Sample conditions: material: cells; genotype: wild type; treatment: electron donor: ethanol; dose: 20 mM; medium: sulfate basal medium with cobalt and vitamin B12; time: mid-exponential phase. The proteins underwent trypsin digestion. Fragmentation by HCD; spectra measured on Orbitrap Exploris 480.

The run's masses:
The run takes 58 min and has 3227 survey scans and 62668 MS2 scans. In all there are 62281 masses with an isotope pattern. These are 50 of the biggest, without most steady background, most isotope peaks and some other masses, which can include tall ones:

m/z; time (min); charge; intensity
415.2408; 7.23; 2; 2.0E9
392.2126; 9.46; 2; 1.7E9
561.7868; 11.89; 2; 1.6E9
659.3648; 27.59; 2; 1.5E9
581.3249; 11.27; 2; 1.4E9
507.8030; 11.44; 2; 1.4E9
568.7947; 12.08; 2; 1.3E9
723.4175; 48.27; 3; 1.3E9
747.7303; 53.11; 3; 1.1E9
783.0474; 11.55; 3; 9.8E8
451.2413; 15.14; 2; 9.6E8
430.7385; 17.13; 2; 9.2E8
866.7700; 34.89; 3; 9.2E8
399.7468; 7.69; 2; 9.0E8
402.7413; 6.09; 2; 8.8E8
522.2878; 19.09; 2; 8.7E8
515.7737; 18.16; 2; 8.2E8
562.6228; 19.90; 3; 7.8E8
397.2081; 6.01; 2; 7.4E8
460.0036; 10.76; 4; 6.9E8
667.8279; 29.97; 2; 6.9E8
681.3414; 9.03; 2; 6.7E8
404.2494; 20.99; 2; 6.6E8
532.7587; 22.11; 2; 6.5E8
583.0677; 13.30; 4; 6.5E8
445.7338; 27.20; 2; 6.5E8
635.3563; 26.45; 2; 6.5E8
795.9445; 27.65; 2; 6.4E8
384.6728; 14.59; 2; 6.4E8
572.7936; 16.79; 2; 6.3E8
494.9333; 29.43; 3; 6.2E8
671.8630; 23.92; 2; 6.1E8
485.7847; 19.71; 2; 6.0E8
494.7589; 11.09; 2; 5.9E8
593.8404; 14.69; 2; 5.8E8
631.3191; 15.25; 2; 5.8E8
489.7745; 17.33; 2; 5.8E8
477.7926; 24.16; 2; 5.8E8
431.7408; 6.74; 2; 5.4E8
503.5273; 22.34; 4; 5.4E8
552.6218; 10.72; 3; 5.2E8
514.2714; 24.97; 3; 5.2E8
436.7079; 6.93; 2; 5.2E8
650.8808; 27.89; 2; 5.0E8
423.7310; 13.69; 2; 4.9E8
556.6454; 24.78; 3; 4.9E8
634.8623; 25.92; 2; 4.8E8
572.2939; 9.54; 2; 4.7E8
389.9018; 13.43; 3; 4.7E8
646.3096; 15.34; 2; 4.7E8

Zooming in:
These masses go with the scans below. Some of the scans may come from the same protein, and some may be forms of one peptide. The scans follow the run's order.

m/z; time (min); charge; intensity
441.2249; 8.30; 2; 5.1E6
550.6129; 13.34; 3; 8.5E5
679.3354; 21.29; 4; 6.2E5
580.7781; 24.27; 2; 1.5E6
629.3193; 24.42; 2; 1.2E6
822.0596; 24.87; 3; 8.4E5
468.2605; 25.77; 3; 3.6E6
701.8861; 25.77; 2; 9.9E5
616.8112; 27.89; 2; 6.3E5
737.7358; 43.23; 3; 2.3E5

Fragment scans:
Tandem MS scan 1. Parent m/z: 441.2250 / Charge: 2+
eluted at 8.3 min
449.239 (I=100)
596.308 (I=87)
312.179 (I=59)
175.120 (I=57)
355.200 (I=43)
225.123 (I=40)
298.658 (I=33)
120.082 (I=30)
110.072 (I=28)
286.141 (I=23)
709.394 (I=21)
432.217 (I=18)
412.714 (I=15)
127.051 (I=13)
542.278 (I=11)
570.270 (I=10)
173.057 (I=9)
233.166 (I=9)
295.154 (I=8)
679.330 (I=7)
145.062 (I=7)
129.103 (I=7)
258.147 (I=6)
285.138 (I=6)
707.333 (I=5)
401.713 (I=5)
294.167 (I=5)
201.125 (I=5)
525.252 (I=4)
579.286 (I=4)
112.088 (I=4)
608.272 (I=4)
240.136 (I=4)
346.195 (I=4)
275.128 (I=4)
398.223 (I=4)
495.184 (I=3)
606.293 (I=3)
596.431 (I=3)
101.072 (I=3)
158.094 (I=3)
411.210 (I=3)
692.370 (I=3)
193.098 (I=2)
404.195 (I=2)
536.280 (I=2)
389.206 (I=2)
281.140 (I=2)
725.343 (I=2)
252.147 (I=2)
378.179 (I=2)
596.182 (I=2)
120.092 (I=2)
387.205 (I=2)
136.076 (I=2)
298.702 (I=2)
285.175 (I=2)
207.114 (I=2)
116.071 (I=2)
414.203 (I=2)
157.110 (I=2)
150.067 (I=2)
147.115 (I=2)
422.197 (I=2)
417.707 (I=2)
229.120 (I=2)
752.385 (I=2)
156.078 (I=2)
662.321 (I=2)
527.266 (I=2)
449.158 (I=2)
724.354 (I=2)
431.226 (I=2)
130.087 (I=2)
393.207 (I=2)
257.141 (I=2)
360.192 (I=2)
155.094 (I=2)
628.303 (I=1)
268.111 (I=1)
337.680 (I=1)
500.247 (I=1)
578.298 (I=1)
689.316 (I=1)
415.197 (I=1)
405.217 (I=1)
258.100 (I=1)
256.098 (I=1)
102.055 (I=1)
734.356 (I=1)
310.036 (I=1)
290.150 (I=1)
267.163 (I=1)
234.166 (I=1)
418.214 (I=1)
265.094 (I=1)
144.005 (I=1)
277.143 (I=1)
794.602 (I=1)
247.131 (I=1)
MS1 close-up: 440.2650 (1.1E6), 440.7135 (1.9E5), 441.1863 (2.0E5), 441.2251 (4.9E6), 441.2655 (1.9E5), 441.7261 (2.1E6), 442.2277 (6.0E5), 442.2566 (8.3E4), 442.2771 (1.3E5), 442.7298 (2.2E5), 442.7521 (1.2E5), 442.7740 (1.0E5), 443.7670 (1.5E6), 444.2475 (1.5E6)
Explained peaks: y1 = 175.12, y2 = 312.18, y3 = 449.24, y4 = 596.31, y4^2+ = 298.66, y5 = 709.39, y5^2+ = 355.20, y6^2+ = 412.71, b2 = 173.06, b3 = 286.14, b5 = 570.27, b6 = 707.33, y1-18 = 157.11, y1-17 = 158.09, y2-18 = 294.17, y2-17 = 295.15, y3-18 = 431.23, y4-18 = 578.30, y4-17 = 579.29, y5-17 = 692.37, b4-18 = 415.20, b6-18 = 689.32, a2 = 145.06, a3 = 258.15, a5 = 542.28, a6 = 679.33, p-18^2+ = 432.22, int. DL-28 = 201.13, int. DL = 229.12, int. HH-28 = 247.13, int. FH-28 = 257.14, int. HH = 275.13, int. FH = 285.14, int. LFH = 398.22, int. FHH = 422.20, immonium H = 110.07, immonium R-17 = 112.09, immonium F = 120.08
Best match: GDLFHHR
Probability correct: 0.99

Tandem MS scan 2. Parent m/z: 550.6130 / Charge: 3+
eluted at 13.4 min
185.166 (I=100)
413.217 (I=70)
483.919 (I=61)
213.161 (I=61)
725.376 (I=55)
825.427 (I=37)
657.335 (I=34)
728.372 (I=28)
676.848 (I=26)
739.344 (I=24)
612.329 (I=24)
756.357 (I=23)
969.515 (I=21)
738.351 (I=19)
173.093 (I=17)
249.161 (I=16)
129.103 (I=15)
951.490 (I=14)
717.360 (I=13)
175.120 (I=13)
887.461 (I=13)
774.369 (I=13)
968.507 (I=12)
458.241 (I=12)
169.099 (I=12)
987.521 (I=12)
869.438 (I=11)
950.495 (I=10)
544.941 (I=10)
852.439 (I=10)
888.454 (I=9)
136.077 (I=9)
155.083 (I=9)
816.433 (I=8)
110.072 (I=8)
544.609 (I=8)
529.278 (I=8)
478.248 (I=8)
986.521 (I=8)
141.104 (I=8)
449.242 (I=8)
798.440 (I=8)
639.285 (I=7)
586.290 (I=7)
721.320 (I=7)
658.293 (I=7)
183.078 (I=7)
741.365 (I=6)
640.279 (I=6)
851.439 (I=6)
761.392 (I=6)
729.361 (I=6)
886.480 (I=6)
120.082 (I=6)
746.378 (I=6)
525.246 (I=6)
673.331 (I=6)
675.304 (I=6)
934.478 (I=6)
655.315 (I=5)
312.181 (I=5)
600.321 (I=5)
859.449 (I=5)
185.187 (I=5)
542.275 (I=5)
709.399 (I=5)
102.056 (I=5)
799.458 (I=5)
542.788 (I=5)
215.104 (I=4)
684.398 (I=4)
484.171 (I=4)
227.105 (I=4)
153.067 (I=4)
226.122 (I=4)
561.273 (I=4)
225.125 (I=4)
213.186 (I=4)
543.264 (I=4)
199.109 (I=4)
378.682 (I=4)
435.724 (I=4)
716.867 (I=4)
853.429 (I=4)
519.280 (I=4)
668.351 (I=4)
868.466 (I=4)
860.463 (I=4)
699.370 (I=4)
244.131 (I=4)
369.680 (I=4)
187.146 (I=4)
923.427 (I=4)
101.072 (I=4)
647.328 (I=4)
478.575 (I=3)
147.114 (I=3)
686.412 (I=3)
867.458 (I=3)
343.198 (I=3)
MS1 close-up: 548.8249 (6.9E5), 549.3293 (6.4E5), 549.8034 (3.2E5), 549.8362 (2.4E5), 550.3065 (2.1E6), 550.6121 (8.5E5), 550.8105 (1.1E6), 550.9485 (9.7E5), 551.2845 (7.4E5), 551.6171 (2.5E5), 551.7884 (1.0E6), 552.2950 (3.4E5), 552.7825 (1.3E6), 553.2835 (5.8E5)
Against scan 1, the neutral mass is about 768.38 Da heavier. Recurring here: scan 1's y1, y2, y3 and y5.
Explained peaks: y1 = 175.12, y2 = 312.18, y3 = 449.24, y3^2+ = 225.13, y5 = 709.40, y8^2+ = 519.28, y10^2+ = 612.33, y11^2+ = 676.85, y12^2+ = 725.38, y12^3+ = 483.92, b13^2+ = 738.35, y12-17^2+ = 716.87, b2-18 = 183.08, b9-18 = 923.43, b13-18^2+ = 729.36, a1 = 102.06, a2 = 173.09, p-18^3+ = 544.61, p-17^3+ = 544.94, immonium H = 110.07, immonium F = 120.08
Best match: EAPESVRGDLFHHR
Probability correct: 0.99

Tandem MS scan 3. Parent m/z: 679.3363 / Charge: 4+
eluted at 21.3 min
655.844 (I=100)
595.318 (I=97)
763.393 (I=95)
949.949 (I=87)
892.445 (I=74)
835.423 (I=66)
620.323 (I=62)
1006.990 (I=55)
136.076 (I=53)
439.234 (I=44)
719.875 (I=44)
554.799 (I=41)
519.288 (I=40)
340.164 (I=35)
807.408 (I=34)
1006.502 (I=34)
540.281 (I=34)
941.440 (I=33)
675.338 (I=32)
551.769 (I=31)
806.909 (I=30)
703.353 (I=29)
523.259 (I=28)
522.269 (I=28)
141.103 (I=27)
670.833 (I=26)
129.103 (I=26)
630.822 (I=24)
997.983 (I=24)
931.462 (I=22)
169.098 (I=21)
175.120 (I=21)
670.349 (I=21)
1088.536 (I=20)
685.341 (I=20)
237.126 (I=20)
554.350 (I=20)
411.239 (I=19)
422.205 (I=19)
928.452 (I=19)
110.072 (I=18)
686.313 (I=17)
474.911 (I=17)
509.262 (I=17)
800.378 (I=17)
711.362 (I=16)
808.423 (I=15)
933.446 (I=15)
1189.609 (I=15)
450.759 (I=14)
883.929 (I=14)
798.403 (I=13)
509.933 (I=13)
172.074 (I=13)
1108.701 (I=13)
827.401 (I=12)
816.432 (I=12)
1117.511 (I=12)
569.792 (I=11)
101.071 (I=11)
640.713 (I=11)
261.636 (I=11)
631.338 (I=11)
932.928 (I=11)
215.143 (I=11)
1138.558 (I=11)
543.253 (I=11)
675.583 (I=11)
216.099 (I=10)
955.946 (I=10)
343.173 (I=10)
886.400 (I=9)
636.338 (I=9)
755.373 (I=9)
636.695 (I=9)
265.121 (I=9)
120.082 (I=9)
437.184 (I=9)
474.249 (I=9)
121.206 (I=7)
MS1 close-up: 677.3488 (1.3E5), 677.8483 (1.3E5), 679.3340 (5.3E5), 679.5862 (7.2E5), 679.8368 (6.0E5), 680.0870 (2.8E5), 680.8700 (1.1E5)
Explained peaks: none made
Best match: no confident match

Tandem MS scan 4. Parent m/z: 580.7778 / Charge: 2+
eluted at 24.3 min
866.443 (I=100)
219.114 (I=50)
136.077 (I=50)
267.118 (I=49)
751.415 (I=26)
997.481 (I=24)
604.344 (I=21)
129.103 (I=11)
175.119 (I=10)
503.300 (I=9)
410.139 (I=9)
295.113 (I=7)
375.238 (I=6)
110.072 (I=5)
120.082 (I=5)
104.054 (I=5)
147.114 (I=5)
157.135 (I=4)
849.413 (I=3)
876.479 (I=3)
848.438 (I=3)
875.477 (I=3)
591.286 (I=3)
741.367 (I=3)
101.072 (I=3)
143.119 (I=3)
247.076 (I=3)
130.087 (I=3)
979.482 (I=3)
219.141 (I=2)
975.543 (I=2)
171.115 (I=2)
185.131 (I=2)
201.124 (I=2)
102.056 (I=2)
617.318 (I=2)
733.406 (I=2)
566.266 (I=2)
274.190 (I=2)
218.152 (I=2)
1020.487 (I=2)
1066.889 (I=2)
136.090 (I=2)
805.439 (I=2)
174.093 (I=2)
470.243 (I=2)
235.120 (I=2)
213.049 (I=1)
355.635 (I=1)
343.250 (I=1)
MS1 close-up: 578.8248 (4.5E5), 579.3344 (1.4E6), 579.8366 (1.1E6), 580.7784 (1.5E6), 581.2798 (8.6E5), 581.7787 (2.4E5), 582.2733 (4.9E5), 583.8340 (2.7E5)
Explained peaks: y1 = 175.12, y2 = 274.19, y3 = 375.24, y4 = 503.30, y5 = 604.34, y6 = 751.42, y7 = 866.44, y8 = 997.48, b2 = 295.11, b3 = 410.14, y6-18 = 733.41, y7-18 = 848.44, y7-17 = 849.41, y8-18 = 979.48, a2 = 267.12, int. TV = 201.12, int. MD = 247.08, immonium Q = 101.07, immonium M = 104.05, immonium F = 120.08, immonium Y = 136.08
Best match: YMDFTQTVR
Probability correct: 0.99

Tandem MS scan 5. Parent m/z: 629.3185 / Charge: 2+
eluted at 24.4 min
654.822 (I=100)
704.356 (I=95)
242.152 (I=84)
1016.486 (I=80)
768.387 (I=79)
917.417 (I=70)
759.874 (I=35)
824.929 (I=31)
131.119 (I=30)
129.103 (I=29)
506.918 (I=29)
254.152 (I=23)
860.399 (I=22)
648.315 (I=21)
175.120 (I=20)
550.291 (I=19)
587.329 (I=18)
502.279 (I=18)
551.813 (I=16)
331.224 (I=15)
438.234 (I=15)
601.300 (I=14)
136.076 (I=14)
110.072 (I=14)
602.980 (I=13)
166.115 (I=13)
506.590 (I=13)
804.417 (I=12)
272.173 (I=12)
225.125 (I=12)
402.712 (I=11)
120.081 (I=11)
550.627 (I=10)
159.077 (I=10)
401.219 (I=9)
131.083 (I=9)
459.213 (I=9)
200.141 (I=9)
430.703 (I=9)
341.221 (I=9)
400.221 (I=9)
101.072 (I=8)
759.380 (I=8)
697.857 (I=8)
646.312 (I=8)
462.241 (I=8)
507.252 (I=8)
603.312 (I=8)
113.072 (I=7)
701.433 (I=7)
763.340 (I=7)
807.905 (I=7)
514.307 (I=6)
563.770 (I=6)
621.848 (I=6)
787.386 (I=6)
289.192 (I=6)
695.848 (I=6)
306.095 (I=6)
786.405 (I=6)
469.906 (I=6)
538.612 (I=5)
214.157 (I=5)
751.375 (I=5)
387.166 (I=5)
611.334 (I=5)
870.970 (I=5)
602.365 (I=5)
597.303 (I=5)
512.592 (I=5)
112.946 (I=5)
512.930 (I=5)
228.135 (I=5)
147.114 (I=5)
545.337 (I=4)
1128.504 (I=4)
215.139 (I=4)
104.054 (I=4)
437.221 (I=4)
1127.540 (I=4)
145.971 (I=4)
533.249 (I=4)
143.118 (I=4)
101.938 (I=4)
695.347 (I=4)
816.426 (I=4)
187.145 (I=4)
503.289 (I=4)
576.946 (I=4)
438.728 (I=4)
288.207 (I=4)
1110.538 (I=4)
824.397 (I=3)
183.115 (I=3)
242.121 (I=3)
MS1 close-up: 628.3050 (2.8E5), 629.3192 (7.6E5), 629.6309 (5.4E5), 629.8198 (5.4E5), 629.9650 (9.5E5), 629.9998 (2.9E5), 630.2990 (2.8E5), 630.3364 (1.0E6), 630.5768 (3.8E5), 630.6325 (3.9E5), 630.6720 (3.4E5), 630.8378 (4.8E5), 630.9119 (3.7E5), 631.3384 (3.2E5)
Explained peaks: y1 = 175.12, y5 = 648.32, y6 = 763.34, y7 = 860.40, y7^2+ = 430.70, y8 = 917.42, y8^2+ = 459.21, y9 = 1016.49, b2 = 242.15, b3 = 341.22, y10-18^2+ = 563.77, b2-17 = 225.13, a2 = 214.16, int. VGP = 254.15, immonium Q = 101.07
Best match: LQVGPDWSAER
Probability correct: 0.99

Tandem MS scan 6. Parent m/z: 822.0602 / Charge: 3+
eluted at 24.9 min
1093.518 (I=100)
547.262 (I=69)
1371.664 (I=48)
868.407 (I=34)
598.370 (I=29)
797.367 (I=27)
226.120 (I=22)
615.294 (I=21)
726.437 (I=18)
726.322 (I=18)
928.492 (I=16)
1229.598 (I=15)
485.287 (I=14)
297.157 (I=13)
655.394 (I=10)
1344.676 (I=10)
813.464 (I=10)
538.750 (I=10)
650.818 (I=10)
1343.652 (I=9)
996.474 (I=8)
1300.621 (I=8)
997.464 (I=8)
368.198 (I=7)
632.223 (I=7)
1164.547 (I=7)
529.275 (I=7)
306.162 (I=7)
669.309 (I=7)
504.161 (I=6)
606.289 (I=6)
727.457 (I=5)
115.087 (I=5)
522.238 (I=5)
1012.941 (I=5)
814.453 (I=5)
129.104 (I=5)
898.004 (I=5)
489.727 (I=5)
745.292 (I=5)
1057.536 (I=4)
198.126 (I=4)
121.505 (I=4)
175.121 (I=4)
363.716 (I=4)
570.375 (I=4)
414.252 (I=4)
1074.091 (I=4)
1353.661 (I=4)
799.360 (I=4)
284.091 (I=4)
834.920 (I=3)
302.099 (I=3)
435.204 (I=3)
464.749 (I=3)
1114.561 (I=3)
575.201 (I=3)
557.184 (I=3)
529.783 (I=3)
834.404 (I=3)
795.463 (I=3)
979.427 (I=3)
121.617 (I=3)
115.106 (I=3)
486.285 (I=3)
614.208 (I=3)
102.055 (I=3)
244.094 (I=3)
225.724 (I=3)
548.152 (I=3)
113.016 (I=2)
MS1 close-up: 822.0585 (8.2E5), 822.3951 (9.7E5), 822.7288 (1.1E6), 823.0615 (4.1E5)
Explained peaks: y1 = 175.12, y2 = 306.16, y3 = 435.20, y4 = 522.24, y5 = 669.31, y6 = 726.32, y7 = 797.37, y8 = 868.41, y9 = 996.47, y10 = 1093.52, y10^2+ = 547.26, y11 = 1164.55, b4 = 414.25, b5 = 485.29, b6 = 598.37, b7 = 655.39, b8 = 726.44, b8^2+ = 363.72, b9 = 813.46, b10 = 928.49, b10^2+ = 464.75, b11 = 1057.54, b11^2+ = 529.28, b12 = 1114.56, b13 = 1229.60, b13^2+ = 615.29, b14 = 1300.62, b14^2+ = 650.82, b15 = 1371.66, b18^2+ = 834.40, y9-17 = 979.43, y9-18^2+ = 489.73, y10-17^2+ = 538.75, b9-18 = 795.46, b13-18^2+ = 606.29, b15-18 = 1353.66, a6 = 570.38, int. PQ-28 = 198.13, int. PQ = 226.12, int. GDA = 244.09, int. DEG-18 = 284.09, int. APQ = 297.16, int. DEG = 302.10, int. AAPQ = 368.20, immonium E = 102.06
Best match: RGSLALGASDEGDAAPQAAGFSEMR
Probability correct: 0.99

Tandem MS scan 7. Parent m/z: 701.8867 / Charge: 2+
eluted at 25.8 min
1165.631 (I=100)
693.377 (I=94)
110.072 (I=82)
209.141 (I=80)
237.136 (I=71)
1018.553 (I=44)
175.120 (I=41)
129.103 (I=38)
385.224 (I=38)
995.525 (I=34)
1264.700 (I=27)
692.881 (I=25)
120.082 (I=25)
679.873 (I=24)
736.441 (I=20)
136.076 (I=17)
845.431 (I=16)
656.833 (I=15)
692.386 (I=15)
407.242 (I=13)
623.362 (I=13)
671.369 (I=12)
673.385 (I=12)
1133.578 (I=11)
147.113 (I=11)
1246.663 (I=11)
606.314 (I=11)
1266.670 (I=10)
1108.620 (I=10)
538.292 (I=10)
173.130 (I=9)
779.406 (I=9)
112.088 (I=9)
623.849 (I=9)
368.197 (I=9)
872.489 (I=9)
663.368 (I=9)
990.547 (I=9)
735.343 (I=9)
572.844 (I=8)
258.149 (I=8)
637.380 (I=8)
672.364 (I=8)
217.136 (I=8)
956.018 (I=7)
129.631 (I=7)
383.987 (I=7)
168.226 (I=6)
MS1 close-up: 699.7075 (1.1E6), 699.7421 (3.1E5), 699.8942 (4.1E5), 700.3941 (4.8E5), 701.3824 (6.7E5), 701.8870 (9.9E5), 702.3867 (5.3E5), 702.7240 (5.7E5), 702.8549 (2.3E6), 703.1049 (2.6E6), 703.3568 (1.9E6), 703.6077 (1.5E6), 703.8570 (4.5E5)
Explained peaks: y1 = 175.12, y5 = 623.36, y8 = 1018.55, y9 = 1133.58, y10 = 1246.66, b3 = 385.22, b8 = 990.55, b3-17 = 368.20, b10-17^2+ = 606.31, p-18^2+ = 692.88, p-17^2+ = 693.38, immonium H = 110.07, immonium R-17 = 112.09, immonium F = 120.08
Best match: RLDFFTPLHTR
Probability correct: 0.90
Further peaks fit a co-eluting peptide: HVGLSGDVVYTVR (2+), giving b2 = 237.14, b4 = 407.24, y6 = 736.44, y9 = 995.53, y11 = 1165.63, y12 = 1264.70

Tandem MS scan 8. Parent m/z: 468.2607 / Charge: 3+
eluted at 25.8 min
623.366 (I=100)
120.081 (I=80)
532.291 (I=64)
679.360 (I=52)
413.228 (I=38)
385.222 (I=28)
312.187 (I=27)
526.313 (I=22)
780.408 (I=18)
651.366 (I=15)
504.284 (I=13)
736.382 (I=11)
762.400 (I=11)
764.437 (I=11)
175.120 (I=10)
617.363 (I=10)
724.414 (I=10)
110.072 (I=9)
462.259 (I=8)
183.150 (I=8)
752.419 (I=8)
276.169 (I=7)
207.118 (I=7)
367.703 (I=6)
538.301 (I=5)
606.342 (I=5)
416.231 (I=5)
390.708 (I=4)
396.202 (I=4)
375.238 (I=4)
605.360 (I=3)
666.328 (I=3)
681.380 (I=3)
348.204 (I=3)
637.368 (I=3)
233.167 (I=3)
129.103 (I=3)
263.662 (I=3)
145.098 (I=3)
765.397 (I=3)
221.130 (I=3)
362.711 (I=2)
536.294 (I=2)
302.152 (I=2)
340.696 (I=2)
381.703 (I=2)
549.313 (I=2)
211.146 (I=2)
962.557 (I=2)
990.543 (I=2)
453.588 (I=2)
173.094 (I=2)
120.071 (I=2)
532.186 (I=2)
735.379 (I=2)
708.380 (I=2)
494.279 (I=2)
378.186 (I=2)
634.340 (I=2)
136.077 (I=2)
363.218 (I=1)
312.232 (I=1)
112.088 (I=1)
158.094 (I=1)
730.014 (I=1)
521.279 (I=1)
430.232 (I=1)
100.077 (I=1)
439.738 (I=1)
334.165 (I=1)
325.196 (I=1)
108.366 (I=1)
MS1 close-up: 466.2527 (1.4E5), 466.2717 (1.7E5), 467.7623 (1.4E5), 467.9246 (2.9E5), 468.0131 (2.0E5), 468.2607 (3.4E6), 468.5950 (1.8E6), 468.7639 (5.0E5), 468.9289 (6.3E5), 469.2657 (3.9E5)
Same neutral mass as scan 7, at another charge and at about the same time. Shared peaks include scan 7's b3, b8, y1 and y5.
Explained peaks: y1 = 175.12, y2 = 276.17, y3 = 413.23, y3^2+ = 207.12, y4 = 526.31, y4^2+ = 263.66, y5 = 623.37, y5^2+ = 312.19, y6 = 724.41, y6^2+ = 362.71, b3 = 385.22, b4 = 532.29, b5 = 679.36, b6 = 780.41, b6^2+ = 390.71, b8 = 990.54, y1-17 = 158.09, y3-17 = 396.20, y5-18 = 605.36, y5-17 = 606.34, b6-18 = 762.40, b6-18^2+ = 381.70, b7-18^2+ = 430.23, a5 = 651.37, a6 = 752.42, a8 = 962.56, p-18^3+ = 462.26, int. PL-28 = 183.15, int. PL = 211.15, int. PLH = 348.20, immonium H = 110.07, immonium R-17 = 112.09, immonium F = 120.08
Best match: RLDFFTPLHTR
Probability correct: 0.99

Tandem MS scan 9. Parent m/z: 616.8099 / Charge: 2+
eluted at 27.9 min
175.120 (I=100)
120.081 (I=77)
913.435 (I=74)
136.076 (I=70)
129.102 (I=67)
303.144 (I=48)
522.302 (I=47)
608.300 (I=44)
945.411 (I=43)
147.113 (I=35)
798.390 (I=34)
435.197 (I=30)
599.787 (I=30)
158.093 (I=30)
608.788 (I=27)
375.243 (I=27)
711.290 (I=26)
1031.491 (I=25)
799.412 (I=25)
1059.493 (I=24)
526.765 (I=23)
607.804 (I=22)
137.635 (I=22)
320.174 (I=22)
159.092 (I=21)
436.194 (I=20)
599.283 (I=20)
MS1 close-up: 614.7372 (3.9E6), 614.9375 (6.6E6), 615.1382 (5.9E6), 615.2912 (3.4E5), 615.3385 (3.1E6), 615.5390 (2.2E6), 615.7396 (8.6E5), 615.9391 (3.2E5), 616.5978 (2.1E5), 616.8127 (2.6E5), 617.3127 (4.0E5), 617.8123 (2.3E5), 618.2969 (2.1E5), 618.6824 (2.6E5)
Explained peaks: y1 = 175.12, y4 = 522.30, y7 = 913.44, b2 = 320.17, b3 = 435.20, b7 = 945.41, y1-17 = 158.09, y8-17^2+ = 526.77, b2-17 = 303.14, p-18^2+ = 607.80, p-17^2+ = 608.30, immonium F = 120.08, immonium Y = 136.08
Best match: YRDFESFLR
Probability correct: 0.85

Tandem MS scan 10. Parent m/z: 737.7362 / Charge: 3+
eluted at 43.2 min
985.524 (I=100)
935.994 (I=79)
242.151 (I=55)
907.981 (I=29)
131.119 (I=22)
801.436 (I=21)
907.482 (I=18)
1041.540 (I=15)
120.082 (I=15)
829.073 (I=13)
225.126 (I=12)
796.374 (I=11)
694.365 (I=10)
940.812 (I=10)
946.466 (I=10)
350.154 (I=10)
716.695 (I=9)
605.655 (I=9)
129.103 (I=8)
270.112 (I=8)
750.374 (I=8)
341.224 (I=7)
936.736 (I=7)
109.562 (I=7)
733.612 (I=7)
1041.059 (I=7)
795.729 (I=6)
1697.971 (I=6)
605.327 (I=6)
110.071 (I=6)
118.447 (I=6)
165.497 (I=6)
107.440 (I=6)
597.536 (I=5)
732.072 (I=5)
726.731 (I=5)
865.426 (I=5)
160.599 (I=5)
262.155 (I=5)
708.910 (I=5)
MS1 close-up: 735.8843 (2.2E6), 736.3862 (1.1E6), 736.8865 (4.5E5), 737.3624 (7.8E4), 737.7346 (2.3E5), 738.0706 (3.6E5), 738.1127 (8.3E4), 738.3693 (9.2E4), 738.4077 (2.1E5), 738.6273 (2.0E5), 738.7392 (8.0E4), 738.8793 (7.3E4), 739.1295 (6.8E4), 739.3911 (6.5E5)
Compared with scan 5, the neutral mass is about 953.56 Da heavier. Shared peaks include that scan's b2 and b3. Shifted by that mass, divided by the ion's charge: that scan's y7^2+ to 907.48 (y15^2+ here), y8^2+ to 935.99 (y16^2+ here).
Explained peaks: y2 = 262.16, y13^2+ = 801.44, y15^2+ = 907.48, y16^2+ = 935.99, y17^2+ = 985.52, b2 = 242.15, b3 = 341.22, y18-17^2+ = 1041.06, b2-17 = 225.13, b8-18 = 865.43, p-17^3+ = 732.07, int. GPD = 270.11, y15^2+ M+1 = 907.98
Best match: LQVGPDWSAERLLLEIESR
Probability correct: 0.90

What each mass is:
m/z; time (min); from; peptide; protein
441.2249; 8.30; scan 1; GDLFHHR; SAM-dependent methyltransferase (A0A4P6HVT1)
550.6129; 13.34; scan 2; EAPESVRGDLFHHR; SAM-dependent methyltransferase (A0A4P6HVT1)
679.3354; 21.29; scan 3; unknown; -
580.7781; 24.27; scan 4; YMDFTQTVR; Polysaccharide deacetylase (A0A4P6HNA0)
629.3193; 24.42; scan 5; LQVGPDWSAER; Polysaccharide deacetylase (A0A4P6HNA0)
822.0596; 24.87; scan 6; RGSLALGASDEGDAAPQAAGFSEMR; Polysaccharide deacetylase (A0A4P6HNA0)
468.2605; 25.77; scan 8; RLDFFTPLHTR; SAM-dependent methyltransferase (A0A4P6HVT1)
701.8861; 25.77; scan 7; RLDFFTPLHTR; SAM-dependent methyltransferase (A0A4P6HVT1)
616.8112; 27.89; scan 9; YRDFESFLR; Polysaccharide deacetylase (A0A4P6HNA0)
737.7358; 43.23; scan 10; LQVGPDWSAERLLLEIESR; Polysaccharide deacetylase (A0A4P6HNA0)

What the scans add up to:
- Scans 1, 2, 7 and 8: 3 peptides of SAM-dependent methyltransferase (C3Y92_20415, A0A4P6HVT1, Solidesulfovibrio carbinolicus). These scans cover residues 4-14 and 113-126 of its 220 residues.
- Scans 4, 5, 6, 9 and 10: 5 peptides of Polysaccharide deacetylase (C3Y92_16265, A0A4P6HNA0, Solidesulfovibrio carbinolicus). These scans cover residues 280-298, 304-312, 374-382 and 449-473 of its 659 residues.